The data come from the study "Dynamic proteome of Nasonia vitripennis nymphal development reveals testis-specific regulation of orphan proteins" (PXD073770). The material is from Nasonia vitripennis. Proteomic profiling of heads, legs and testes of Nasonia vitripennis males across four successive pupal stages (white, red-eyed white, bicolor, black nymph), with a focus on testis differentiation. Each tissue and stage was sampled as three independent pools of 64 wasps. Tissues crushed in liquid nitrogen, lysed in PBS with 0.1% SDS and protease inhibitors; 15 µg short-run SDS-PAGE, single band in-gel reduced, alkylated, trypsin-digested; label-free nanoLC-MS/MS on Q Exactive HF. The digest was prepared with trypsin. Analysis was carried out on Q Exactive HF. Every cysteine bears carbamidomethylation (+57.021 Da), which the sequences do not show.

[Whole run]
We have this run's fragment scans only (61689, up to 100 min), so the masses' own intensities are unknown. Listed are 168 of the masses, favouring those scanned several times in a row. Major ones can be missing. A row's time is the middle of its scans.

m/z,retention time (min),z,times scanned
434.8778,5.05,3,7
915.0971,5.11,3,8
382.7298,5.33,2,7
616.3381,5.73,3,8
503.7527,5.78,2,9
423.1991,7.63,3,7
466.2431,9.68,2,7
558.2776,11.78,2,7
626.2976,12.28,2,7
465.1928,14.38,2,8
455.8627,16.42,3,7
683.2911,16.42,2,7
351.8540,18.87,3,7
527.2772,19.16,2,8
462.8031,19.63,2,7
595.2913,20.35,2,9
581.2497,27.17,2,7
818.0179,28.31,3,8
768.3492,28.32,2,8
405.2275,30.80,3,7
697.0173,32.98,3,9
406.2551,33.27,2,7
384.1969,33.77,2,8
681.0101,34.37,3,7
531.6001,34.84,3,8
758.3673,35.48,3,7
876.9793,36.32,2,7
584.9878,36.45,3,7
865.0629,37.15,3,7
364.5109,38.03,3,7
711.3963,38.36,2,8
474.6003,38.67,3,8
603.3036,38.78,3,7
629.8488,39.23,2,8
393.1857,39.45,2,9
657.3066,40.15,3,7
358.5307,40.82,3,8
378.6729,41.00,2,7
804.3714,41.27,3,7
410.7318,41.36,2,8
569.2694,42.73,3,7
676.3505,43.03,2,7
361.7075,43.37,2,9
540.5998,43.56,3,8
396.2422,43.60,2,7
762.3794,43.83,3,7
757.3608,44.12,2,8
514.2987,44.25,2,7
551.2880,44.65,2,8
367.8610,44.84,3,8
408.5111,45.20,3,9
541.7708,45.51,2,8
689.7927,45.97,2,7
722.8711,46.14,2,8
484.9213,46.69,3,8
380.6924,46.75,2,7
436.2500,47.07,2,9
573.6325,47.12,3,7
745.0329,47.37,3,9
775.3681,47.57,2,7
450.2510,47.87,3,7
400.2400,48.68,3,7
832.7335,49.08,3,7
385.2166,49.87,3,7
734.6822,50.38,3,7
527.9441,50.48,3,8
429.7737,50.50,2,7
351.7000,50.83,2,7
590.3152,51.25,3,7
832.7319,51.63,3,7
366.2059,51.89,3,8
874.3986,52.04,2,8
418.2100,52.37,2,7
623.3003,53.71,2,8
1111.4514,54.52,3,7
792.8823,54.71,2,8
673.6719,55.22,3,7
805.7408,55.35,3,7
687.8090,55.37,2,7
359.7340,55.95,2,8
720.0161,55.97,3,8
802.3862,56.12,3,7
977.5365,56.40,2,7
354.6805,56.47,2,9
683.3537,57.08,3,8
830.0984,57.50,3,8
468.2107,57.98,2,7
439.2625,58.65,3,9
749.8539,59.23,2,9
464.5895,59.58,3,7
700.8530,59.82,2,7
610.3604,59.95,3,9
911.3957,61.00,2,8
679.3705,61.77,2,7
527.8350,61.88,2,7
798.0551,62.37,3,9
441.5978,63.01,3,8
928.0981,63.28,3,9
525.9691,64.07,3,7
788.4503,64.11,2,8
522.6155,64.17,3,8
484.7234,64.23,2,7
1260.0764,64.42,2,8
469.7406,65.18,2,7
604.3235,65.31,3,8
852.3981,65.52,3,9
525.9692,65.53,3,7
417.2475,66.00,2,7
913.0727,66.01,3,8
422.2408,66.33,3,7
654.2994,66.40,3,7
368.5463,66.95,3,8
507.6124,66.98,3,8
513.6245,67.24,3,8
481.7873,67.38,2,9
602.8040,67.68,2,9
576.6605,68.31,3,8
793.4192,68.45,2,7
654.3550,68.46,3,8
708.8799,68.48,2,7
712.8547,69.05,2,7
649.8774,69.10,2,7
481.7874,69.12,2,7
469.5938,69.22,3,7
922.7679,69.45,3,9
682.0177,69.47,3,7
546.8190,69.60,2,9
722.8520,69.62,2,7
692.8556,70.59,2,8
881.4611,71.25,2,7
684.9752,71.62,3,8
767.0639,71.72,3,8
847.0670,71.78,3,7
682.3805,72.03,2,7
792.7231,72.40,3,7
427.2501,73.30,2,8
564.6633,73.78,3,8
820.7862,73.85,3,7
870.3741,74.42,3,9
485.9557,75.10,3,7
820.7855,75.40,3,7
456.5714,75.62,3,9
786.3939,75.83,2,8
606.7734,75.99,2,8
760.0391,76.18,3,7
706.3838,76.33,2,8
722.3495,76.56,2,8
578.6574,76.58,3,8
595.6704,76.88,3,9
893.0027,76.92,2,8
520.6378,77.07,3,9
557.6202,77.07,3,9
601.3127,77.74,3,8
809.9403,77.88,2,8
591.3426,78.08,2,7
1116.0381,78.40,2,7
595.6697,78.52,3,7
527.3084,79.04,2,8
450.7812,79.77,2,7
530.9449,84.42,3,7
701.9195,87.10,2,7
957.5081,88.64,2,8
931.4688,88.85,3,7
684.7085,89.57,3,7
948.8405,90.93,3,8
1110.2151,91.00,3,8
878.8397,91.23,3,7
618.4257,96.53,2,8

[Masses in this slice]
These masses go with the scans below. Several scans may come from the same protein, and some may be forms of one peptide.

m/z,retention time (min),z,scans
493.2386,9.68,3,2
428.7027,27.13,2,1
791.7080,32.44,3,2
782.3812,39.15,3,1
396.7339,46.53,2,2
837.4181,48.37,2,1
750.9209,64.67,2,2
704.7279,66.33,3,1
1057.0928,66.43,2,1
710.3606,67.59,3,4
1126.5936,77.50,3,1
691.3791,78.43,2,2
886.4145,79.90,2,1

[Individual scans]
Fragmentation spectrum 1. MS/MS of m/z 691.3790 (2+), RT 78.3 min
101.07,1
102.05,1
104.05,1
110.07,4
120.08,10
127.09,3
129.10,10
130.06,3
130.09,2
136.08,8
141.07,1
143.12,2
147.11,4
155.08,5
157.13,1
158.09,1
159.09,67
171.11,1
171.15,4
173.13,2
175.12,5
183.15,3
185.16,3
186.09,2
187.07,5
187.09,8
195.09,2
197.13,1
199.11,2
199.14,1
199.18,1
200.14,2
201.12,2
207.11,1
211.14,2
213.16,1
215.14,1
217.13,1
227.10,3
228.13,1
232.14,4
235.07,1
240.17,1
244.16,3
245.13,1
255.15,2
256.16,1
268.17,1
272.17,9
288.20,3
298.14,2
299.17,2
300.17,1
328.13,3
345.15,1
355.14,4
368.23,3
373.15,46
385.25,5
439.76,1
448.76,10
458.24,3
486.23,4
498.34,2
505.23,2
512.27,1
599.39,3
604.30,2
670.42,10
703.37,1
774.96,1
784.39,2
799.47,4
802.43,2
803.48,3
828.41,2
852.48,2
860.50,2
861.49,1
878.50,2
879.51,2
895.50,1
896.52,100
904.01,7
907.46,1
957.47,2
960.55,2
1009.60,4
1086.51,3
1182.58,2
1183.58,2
What each peak is: 175.12 = y1, 288.20 = y2, 385.25 = y3, 498.34 = y4, 599.39 = y5, 670.42 = y6, 799.47 = y7, 896.52 = y8, 448.76 = y8^2, 1009.60 = y9, 187.07 = b2, 373.15 = b3, 486.23 = b4, 158.09 = y1-NH3, 368.23 = y3-NH3, 878.50 = y8-H2O, 439.76 = y8-H2O^2, 355.14 = b3-H2O, 345.15 = a3, 458.24 = a4, 183.15 = internal-IP-CO, 197.13 = internal-TL-H2O, 199.11 = internal-PE-CO, 211.14 = internal-IP, 215.14 = internal-TL, 227.10 = internal-PE, 272.17 = internal-WI-CO, 298.14 = internal-PEA, 300.17 = internal-WI, 512.27 = internal-PEATL, 102.05 = imm(E), 159.09 = imm(W)
Proposed sequence: GEWIPEATLPIR
Match confidence: 99%
From: serine--tRNA ligase (100114394, A0A7M7G4X7)

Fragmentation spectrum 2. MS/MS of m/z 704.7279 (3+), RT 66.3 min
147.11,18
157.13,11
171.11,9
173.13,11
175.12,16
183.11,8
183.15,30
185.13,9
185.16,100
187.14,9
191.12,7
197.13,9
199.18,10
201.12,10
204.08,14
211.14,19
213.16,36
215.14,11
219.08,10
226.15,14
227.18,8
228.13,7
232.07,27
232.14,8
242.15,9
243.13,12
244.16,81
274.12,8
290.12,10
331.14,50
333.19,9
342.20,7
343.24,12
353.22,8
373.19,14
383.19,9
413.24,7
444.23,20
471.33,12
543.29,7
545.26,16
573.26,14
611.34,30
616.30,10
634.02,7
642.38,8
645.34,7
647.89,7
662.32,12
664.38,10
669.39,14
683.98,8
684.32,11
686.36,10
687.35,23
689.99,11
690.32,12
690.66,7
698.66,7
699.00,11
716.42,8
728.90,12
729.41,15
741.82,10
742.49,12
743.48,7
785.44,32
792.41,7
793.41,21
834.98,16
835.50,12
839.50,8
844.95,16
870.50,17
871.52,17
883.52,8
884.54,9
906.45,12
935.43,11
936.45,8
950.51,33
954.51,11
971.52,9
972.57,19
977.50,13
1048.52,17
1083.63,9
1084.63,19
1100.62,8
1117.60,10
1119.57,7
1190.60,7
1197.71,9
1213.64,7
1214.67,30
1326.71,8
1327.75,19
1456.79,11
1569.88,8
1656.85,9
What each peak is: 147.11 = y1, 244.16 = y2, 343.24 = y3, 471.33 = y4, 742.49 = y7, 871.52 = y8, 972.57 = y9, 1100.62 = y10, 1214.67 = y11, 1327.75 = y12, 664.38 = y12^2, 1456.79 = y13, 728.90 = y13^2, 1569.88 = y14, 785.44 = y14^2, 834.98 = y15^2, 870.50 = y16^2, 950.51 = y17^2, 213.16 = b2, 373.19 = b3, 444.23 = b4, 543.29 = b5, 226.15 = y2-H2O, 185.16 = a2, 331.14 = internal-CAV, 342.20 = internal-VLE, 413.24 = internal-AVLE, 729.41 = y13^2 isotope
Proposed sequence: VICAVLEINQTETGIKVPK
Match confidence: 99%
From: serine--tRNA ligase (100114394, A0A7M7G4X7)

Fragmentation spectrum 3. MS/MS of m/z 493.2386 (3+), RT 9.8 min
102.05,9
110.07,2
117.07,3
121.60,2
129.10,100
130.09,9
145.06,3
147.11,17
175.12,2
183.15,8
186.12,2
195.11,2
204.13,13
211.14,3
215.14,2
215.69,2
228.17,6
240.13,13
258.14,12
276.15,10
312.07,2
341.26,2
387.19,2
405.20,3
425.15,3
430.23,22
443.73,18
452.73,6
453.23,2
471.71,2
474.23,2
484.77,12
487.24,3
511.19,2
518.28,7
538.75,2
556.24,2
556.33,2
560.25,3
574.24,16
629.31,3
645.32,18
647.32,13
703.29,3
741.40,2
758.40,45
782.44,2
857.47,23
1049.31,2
What each peak is: 147.11 = y1, 276.15 = y2, 405.20 = y3, 518.28 = y4, 647.32 = y5, 452.73 = y7^2, 538.75 = y9^2, 145.06 = b2, 574.24 = b6, 703.29 = b7, 129.10 = y1-H2O, 130.09 = y1-NH3, 258.14 = y2-H2O, 387.19 = y3-H2O, 629.31 = y5-H2O, 443.73 = y7-H2O^2, 556.24 = b6-H2O, 471.71 = b9-H2O^2, 117.07 = a2, 487.24 = precursor-H2O^3, 186.12 = internal-KG, 102.05 = imm(E)
Proposed sequence: GSEKGDEKELEEK
Match confidence: 99%
From: serine--tRNA ligase (100114394, A0A7M7G4X7)
Further peaks fit a co-eluting peptide: KVISQPEGK, 2+, precursor 493.29. Ions: 204.13 = y2, 228.17 = b2, 341.26 = b3, 430.23 = y4, 645.32 = y6, 758.40 = y7, 782.44 = b7, 857.47 = y8

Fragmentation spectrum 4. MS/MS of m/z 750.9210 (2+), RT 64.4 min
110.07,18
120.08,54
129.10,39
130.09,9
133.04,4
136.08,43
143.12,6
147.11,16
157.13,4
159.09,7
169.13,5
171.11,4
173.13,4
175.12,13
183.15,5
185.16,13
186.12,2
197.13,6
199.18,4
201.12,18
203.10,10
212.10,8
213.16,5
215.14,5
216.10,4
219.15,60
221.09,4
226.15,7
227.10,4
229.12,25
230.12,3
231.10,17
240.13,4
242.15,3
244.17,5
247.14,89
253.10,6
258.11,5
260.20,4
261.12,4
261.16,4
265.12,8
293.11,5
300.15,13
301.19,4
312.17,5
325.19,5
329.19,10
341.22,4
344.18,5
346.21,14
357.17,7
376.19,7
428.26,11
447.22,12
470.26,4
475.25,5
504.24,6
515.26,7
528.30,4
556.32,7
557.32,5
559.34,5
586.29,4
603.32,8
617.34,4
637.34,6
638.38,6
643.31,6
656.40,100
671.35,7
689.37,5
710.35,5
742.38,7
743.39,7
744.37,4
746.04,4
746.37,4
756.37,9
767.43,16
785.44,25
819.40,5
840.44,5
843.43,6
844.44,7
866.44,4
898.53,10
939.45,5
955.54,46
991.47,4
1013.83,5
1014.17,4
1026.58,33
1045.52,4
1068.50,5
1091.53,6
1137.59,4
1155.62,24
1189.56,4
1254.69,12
What each peak is: 147.11 = y1, 260.20 = y2, 559.34 = y5, 656.40 = y6, 785.44 = y7, 898.53 = y8, 955.54 = y9, 1026.58 = y10, 1155.62 = y11, 1254.69 = y12, 247.14 = b2, 346.21 = b3, 475.25 = b4, 603.32 = b6, 129.10 = y1-H2O, 130.09 = y1-NH3, 638.38 = y6-H2O, 767.43 = y7-H2O, 219.15 = a2, 143.12 = internal-GI-CO, 171.11 = internal-GI, 197.13 = internal-TI-H2O, 201.12 = internal-VE-CO, 203.10 = internal-TT, 215.14 = internal-TI, 227.10 = internal-EP, 229.12 = internal-VE, 242.15 = internal-AGI, 258.11 = internal-EAG, 300.15 = internal-VEA, 357.17 = internal-VEAG, 376.19 = internal-FVE, 120.08 = imm(F)
Proposed sequence: VFVEAGIEPPTTIK
Match confidence: 99%
From: RRM domain-containing protein (A0A7M7Q878)

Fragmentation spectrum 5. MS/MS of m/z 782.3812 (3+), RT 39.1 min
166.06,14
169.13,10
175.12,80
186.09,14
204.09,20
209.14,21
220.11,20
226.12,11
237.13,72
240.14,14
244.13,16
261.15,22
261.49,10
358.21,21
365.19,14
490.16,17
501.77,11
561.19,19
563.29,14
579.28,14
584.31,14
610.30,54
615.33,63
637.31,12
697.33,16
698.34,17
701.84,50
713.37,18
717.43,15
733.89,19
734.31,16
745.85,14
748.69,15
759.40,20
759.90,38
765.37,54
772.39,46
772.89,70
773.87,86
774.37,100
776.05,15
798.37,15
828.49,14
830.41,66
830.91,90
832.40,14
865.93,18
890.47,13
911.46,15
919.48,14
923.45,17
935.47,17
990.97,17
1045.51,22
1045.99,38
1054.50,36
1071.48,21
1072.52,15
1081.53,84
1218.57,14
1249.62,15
What each peak is: 261.15 = y2, 610.30 = y5, 697.33 = y6, 798.37 = y7, 911.46 = y8, 1071.48 = y9, 1218.57 = y10, 748.69 = y18^3, 237.13 = b2, 365.19 = b3, 563.29 = b9^2, 244.13 = y2-NH3, 209.14 = a2, 776.05 = precursor-NH3^3, 698.34 = y6 isotope
Proposed sequence: VHQFEKVEQFCLTSPHDNK picked at isotope +2
Match confidence: 90%
Could also be: VHQFEKVEQ(+0.98)FCLTSPHDNK picked at isotope +1, probability 5%
Deamidation and a 13C precursor both add about 1 Da.
From: serine--tRNA ligase (100114394, A0A7M7G4X7)

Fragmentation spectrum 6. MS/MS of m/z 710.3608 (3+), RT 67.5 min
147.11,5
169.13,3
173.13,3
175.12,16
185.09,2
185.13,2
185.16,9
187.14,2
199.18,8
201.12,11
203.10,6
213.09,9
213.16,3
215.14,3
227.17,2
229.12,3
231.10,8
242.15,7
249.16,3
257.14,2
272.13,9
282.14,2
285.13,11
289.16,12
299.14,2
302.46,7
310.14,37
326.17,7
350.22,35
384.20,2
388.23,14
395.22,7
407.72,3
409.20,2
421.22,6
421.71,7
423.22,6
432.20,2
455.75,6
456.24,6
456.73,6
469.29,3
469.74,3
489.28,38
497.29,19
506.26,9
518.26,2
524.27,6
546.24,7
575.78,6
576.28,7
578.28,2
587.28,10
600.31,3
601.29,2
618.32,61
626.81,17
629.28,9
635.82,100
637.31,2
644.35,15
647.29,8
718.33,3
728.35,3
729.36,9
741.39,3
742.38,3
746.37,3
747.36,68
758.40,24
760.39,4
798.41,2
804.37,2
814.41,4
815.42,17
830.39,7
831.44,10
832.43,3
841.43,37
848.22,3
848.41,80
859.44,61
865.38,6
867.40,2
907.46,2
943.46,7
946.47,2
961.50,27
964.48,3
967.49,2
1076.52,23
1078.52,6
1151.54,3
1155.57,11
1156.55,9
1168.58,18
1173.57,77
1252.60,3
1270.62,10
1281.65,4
What each peak is: 175.12 = y1, 289.16 = y2, 388.23 = y3, 489.28 = y4, 618.32 = y5, 747.36 = y6, 848.41 = y7, 961.50 = y8, 1076.52 = y9, 1173.57 = y10, 587.28 = y10^2, 1270.62 = y11, 635.82 = y11^2, 213.16 = b2, 350.22 = b3, 497.29 = b4, 644.35 = b5, 758.40 = b6, 859.44 = b7, 1168.58 = b10, 1281.65 = b11, 272.13 = y2-NH3, 600.31 = y5-H2O, 601.29 = y5-NH3, 729.36 = y6-H2O, 830.39 = y7-H2O, 1155.57 = y10-H2O, 1156.55 = y10-NH3, 578.28 = y10-H2O^2, 1252.60 = y11-H2O, 626.81 = y11-H2O^2, 841.43 = b7-H2O, 421.22 = b7-H2O^2, 421.71 = b7-NH3^2, 469.74 = b8-H2O^2, 1151.54 = b10-NH3, 575.78 = b10-H2O^2, 576.28 = b10-NH3^2, 185.16 = a2, 469.29 = a4, 831.44 = a7, 173.13 = internal-TV-CO, 185.09 = internal-PD-CO, 187.14 = internal-LT-CO, 201.12 = internal-TV, 203.10 = internal-TE-CO, 213.09 = internal-PD, 215.14 = internal-LT, 229.12 = internal-DL, 231.10 = internal-TE, 257.14 = internal-HF-CO, 285.13 = internal-HF, 310.14 = internal-PPD, 326.17 = internal-PDL, 384.20 = internal-VHF, 423.22 = internal-PPDL, 432.20 = internal-HFF, 524.27 = internal-PPDLT, 546.24 = internal-HFFN
Proposed sequence: IVHFFNTPPDLTEETVNR
Match confidence: 99%
From: RRM domain-containing protein (A0A7M7Q878)

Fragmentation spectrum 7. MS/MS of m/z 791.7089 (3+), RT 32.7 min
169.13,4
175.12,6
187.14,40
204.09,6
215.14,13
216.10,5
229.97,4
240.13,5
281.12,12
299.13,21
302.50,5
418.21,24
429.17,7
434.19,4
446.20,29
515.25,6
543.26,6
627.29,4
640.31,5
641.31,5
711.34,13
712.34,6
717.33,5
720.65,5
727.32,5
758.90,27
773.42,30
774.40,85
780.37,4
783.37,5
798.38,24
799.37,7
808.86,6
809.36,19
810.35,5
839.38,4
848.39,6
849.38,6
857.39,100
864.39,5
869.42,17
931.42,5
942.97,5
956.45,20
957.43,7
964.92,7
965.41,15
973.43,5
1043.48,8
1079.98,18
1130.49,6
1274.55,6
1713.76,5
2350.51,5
What each peak is: 640.31 = y6, 711.34 = y7, 798.38 = y8, 869.42 = y9, 956.45 = y10, 1043.48 = y11, 1130.49 = y12, 1274.55 = y14, 808.86 = y18^2, 1713.76 = y19, 857.39 = y19^2, 1079.98 = y23^2, 215.14 = b2, 780.37 = y8-H2O, 848.39 = y19-H2O^2, 187.14 = a2, 216.10 = internal-SAG, 281.12 = internal-PSN-H2O, 299.13 = internal-PSN, 446.20 = internal-PSNF
Proposed sequence: TIPSNFPPSSAGSSSSASANNGHAK
Match confidence: 90%
From: RRM domain-containing protein (A0A7M7Q878)

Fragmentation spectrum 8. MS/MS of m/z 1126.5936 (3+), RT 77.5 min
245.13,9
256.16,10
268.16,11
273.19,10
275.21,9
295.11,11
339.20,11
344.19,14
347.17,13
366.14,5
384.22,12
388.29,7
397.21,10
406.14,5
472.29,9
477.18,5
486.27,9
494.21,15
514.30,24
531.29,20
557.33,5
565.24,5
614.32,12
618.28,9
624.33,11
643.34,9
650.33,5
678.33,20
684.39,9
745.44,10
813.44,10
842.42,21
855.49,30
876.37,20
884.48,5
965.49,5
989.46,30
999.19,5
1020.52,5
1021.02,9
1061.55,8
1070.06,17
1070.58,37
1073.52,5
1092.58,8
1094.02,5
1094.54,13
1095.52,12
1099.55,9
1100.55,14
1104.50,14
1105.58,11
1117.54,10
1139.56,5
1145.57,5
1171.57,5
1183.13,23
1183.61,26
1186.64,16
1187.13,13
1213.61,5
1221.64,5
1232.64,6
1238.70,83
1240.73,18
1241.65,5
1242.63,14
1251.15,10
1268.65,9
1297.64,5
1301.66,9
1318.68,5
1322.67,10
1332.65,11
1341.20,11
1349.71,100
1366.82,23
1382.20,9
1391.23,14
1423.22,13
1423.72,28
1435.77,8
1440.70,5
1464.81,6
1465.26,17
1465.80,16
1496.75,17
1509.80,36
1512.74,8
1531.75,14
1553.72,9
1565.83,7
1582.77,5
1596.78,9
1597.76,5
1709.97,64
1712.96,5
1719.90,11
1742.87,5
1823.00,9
What each peak is: 275.21 = y2, 388.29 = y3, 745.44 = y6, 1238.70 = y11, 1366.82 = y12, 1709.97 = y15, 855.49 = y15^2, 1186.64 = y20^2, 1349.71 = y23^2, 1423.22 = y24^2, 1496.75 = y25^2, 256.16 = b3, 384.22 = b4, 531.29 = b5, 678.33 = b6, 1553.72 = b13, 1241.65 = y21-H2O^2, 1341.20 = y23-NH3^2, 1391.23 = y24-CH4SO^2, 614.32 = b6-CH4SO, 650.33 = a6, 344.19 = internal-PFV, 347.17 = internal-AQF, 397.21 = internal-APID, 472.29 = internal-PFVK, 494.21 = internal-AQFM(+15.99), 618.28 = internal-PTQYQ, 1423.72 = y24^2 isotope
Proposed sequence: AIAQFM(+15.99)PTQYQEEIPFVKPAPIDEVEIKK picked at isotope +2
Match confidence: 90%
From: serine--tRNA ligase (100114394, A0A7M7G4X7)

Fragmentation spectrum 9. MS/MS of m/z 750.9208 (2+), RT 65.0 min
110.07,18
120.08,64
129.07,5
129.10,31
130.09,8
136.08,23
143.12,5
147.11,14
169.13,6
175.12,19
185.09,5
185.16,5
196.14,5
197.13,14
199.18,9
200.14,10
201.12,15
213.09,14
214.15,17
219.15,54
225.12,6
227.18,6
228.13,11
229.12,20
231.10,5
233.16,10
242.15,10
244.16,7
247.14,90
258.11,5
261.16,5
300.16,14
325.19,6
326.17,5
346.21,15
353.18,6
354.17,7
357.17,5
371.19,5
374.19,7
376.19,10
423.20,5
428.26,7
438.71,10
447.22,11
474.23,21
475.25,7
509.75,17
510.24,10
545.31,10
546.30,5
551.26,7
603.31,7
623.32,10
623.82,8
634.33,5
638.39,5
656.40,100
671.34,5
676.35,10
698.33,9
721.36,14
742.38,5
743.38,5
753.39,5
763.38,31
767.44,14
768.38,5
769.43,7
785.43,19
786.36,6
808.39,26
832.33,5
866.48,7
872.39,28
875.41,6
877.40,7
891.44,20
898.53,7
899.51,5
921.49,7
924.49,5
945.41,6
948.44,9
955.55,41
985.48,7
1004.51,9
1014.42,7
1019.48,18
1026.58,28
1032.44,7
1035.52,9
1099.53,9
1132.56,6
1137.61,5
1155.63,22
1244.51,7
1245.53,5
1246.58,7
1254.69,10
The same precursor as scan 4. Shared peaks include that scan's b6, y1, y6, y7, y9, y10, y11 and y12.
What each peak is: 147.11 = y1, 656.40 = y6, 785.43 = y7, 955.55 = y9, 1026.58 = y10, 1155.63 = y11, 1254.69 = y12, 247.14 = b2, 346.21 = b3, 603.31 = b6, 129.10 = y1-H2O, 130.09 = y1-NH3, 638.39 = y6-H2O, 767.44 = y7-H2O, 1137.61 = y11-H2O, 219.15 = a2, 242.15 = internal-AGI, 258.11 = internal-EAG, 300.16 = internal-VEA, 357.17 = internal-VEAG, 371.19 = internal-EAGI, 376.19 = internal-FVE, 447.22 = internal-FVEA, 120.08 = imm(F)
Proposed sequence: VFVEAGIEPPTTIK
Match confidence: 99%
From: RRM domain-containing protein (A0A7M7Q878)

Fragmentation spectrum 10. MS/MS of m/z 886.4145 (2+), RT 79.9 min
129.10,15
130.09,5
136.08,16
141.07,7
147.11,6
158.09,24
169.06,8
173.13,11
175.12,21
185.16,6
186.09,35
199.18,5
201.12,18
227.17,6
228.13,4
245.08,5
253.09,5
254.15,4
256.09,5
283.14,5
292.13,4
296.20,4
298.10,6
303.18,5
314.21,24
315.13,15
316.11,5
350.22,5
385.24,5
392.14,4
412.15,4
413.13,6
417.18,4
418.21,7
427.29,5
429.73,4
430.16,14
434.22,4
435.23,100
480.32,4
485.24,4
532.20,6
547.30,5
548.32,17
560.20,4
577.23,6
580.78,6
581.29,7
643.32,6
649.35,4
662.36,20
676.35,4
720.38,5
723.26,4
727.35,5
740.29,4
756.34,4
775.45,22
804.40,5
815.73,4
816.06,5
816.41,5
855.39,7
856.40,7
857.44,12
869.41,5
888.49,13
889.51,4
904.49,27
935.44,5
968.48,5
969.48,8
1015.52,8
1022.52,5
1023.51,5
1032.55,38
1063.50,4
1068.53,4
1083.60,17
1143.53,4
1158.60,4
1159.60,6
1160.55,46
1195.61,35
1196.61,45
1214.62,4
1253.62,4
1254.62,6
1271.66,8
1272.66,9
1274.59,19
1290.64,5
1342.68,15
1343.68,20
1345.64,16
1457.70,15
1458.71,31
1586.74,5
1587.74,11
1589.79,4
What each peak is: 175.12 = y1, 435.23 = y3, 548.32 = y4, 662.36 = y5, 775.45 = y6, 904.49 = y7, 1032.55 = y8, 1195.61 = y9, 1342.68 = y10, 1457.70 = y11, 1586.74 = y12, 186.09 = b2, 315.13 = b3, 430.16 = b4, 577.23 = b5, 740.29 = b6, 418.21 = y3-NH3, 1015.52 = y8-NH3, 169.06 = b2-NH3, 298.10 = b3-NH3, 412.15 = b4-H2O, 413.13 = b4-NH3, 560.20 = b5-NH3, 723.26 = b6-NH3, 158.09 = a2, 228.13 = internal-LN, 245.08 = internal-ED, 292.13 = internal-YQ, 316.11 = internal-AED, 392.14 = internal-EDF, 485.24 = internal-QELN, 136.08 = imm(Y), 1196.61 = y9 isotope, 1343.68 = y10 isotope
Proposed sequence: NAEDFYQELNIPYR
Match confidence: 99%
From: serine--tRNA ligase (100114394, A0A7M7G4X7)

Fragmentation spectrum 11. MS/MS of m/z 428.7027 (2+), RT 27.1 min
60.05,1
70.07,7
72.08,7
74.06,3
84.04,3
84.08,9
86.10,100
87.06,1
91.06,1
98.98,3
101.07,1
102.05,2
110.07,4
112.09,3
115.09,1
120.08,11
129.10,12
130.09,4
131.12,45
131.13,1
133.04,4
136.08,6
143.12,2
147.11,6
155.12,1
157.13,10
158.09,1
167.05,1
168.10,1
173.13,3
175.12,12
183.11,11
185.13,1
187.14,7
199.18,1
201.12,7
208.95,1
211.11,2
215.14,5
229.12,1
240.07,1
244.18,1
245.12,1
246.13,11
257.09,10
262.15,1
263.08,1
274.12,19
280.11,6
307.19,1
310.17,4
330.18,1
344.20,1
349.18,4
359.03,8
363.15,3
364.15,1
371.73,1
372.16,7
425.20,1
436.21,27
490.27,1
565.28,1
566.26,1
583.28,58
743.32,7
What each peak is: 175.12 = y1, 262.15 = y2, 349.18 = y3, 436.21 = y4, 583.28 = y5, 743.32 = y6, 372.16 = y6^2, 274.12 = b2, 158.09 = y1-NH3, 245.12 = y2-NH3, 565.28 = y5-H2O, 363.15 = y6-H2O^2, 246.13 = a2, 60.05 = imm(S), 86.10 = imm(L/I), 112.09 = imm(R-NH3), 120.08 = imm(F), 133.04 = imm(C(cam))
Proposed sequence: LCFSSSR
Match confidence: 99%
From: RRM domain-containing protein (A0A7M7Q878)

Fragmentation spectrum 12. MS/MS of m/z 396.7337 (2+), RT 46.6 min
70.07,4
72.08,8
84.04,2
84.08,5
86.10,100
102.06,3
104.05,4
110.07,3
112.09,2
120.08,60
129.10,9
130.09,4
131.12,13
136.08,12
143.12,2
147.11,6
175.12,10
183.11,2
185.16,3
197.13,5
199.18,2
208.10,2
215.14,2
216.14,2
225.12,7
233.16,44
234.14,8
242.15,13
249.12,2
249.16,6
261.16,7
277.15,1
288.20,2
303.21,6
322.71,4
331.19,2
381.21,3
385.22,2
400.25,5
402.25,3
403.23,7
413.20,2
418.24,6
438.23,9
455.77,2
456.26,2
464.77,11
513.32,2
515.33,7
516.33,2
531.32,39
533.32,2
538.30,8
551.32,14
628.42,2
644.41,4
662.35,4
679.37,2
What each peak is: 147.11 = y1, 234.14 = y2, 381.21 = y3, 438.23 = y4, 551.32 = y5, 679.37 = y6, 242.15 = b2, 129.10 = y1-H2O, 130.09 = y1-NH3, 216.14 = y2-H2O, 662.35 = y6-NH3, 331.19 = y6-H2O^2, 225.12 = b2-NH3, 84.04 = imm(Q-NH3), 84.08 = imm(K-NH3), 86.10 = imm(L/I), 120.08 = imm(F)
Proposed sequence: LQLGFSK
Match confidence: 99%
From: RRM domain-containing protein (A0A7M7Q878)

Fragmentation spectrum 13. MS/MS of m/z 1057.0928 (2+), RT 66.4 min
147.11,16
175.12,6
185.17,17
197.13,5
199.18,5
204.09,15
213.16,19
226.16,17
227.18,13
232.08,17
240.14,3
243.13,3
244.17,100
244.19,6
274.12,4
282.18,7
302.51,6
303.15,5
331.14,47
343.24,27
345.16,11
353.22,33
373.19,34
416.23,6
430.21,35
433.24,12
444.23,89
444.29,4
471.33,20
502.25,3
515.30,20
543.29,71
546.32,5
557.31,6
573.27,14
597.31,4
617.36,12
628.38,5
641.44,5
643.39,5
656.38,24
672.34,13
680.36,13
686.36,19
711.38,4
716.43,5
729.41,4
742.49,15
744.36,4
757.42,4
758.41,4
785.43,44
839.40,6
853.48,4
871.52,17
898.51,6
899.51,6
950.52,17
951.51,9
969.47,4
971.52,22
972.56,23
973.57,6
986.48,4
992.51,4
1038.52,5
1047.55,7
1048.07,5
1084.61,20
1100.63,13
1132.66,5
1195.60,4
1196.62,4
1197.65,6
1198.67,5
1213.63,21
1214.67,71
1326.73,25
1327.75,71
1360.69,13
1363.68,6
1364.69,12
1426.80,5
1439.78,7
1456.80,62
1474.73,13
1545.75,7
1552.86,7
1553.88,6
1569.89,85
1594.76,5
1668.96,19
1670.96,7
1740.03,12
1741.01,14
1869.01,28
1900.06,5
What each peak is: 147.11 = y1, 244.17 = y2, 343.24 = y3, 471.33 = y4, 641.44 = y6, 742.49 = y7, 871.52 = y8, 972.56 = y9, 1100.63 = y10, 1214.67 = y11, 1327.75 = y12, 1456.80 = y13, 1569.89 = y14, 1668.96 = y15, 950.52 = y17^2, 213.16 = b2, 373.19 = b3, 444.23 = b4, 543.29 = b5, 656.38 = b6, 785.43 = b7, 898.51 = b8, 1869.01 = b17, 226.16 = y2-H2O, 1197.65 = y11-NH3, 1439.78 = y13-NH3, 1552.86 = y14-NH3, 185.17 = a2, 416.23 = a4, 515.30 = a5, 628.38 = a6, 757.42 = a7, 1048.07 = precursor-NH3^2, 197.13 = internal-VP, 232.08 = internal-CA, 243.13 = internal-LE, 274.12 = internal-IC, 331.14 = internal-CAV, 345.16 = internal-ICA, 899.51 = b8 isotope
Proposed sequence: VICAVLEINQTETGIKVPK picked at isotope +1
Match confidence: 99%
From: serine--tRNA ligase (100114394, A0A7M7G4X7)

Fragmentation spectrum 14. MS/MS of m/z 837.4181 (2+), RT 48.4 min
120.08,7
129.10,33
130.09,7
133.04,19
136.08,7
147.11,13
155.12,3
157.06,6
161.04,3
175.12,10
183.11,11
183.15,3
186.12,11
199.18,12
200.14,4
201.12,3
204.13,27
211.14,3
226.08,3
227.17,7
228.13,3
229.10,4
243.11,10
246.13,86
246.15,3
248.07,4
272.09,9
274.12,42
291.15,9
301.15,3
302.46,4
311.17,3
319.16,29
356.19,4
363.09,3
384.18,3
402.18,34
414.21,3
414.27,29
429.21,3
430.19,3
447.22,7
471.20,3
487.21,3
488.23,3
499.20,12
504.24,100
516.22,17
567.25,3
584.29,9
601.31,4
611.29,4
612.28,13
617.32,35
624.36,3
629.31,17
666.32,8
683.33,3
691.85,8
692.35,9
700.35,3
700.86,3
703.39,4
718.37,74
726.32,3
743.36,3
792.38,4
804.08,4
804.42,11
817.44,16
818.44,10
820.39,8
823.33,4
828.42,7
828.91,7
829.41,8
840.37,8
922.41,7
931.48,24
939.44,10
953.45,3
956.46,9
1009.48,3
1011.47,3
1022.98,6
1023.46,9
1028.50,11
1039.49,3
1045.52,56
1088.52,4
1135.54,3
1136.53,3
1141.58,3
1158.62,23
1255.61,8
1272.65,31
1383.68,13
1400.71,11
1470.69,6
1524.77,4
What each peak is: 147.11 = y1, 204.13 = y2, 319.16 = y3, 447.22 = y4, 504.24 = y5, 617.32 = y6, 718.37 = y7, 817.44 = y8, 931.48 = y9, 1045.52 = y10, 1158.62 = y11, 1272.65 = y12, 1400.71 = y13, 700.86 = y13^2, 274.12 = b2, 402.18 = b3, 516.22 = b4, 629.31 = b5, 743.36 = b6, 956.46 = b8, 1470.69 = b13, 129.10 = y1-H2O, 130.09 = y1-NH3, 186.12 = y2-H2O, 301.15 = y3-H2O, 429.21 = y4-H2O, 430.19 = y4-NH3, 487.21 = y5-NH3, 1028.50 = y10-NH3, 1141.58 = y11-NH3, 1383.68 = y13-NH3, 691.85 = y13-H2O^2, 692.35 = y13-NH3^2, 499.20 = b4-NH3, 611.29 = b5-H2O, 612.28 = b5-NH3, 726.32 = b6-NH3, 840.37 = b7-NH3, 939.44 = b8-NH3, 1039.49 = b9-H2O, 133.04 = a1, 246.13 = a2, 828.42 = precursor-H2O^2, 828.91 = precursor-NH3^2, 183.11 = internal-VT-H2O, 200.14 = internal-NL-CO, 201.12 = internal-VT, 228.13 = internal-NL, 243.11 = internal-QN, 356.19 = internal-LQN, 829.41 = precursor-NH3^2 isotope
Proposed sequence: CLQNLNNVTIGQDGK
Match confidence: 99%
From: RRM domain-containing protein (A0A7M7Q878)

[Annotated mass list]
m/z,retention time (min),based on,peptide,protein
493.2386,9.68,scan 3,GSEKGDEKELEEK,serine--tRNA ligase (A0A7M7G4X7)
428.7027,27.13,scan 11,LCFSSSR,RRM domain-containing protein (A0A7M7Q878)
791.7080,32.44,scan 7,TIPSNFPPSSAGSSSSASANNGHAK,RRM domain-containing protein (A0A7M7Q878)
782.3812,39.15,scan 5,VHQFEKVEQFCLTSPHDNK picked at isotope +2,serine--tRNA ligase (A0A7M7G4X7)
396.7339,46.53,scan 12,LQLGFSK,RRM domain-containing protein (A0A7M7Q878)
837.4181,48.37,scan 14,CLQNLNNVTIGQDGK,RRM domain-containing protein (A0A7M7Q878)
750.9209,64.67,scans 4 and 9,VFVEAGIEPPTTIK,RRM domain-containing protein (A0A7M7Q878)
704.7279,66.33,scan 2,VICAVLEINQTETGIKVPK,serine--tRNA ligase (A0A7M7G4X7)
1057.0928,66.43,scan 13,VICAVLEINQTETGIKVPK picked at isotope +1,serine--tRNA ligase (A0A7M7G4X7)
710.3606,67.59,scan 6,IVHFFNTPPDLTEETVNR,RRM domain-containing protein (A0A7M7Q878)
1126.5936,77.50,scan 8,AIAQFM(+15.99)PTQYQEEIPFVKPAPIDEVEIKK picked at isotope +2,serine--tRNA ligase (A0A7M7G4X7)
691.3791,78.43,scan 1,GEWIPEATLPIR,serine--tRNA ligase (A0A7M7G4X7)
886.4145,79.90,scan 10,NAEDFYQELNIPYR,serine--tRNA ligase (A0A7M7G4X7)

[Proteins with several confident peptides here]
- Scans 1, 2, 3, 5, 8, 10 and 13: 6 peptides of serine--tRNA ligase (100114394, A0A7M7G4X7). These scans cover residues 255-267, 283-294, 319-337, 348-361 and 437-484 of its 494 residues.
- Scans 4, 6, 7, 9, 11, 12 and 14: 6 peptides of RRM domain-containing protein (A0A7M7Q878). These scans cover residues 306-327, 375-406 and 458-489 of its 495 residues.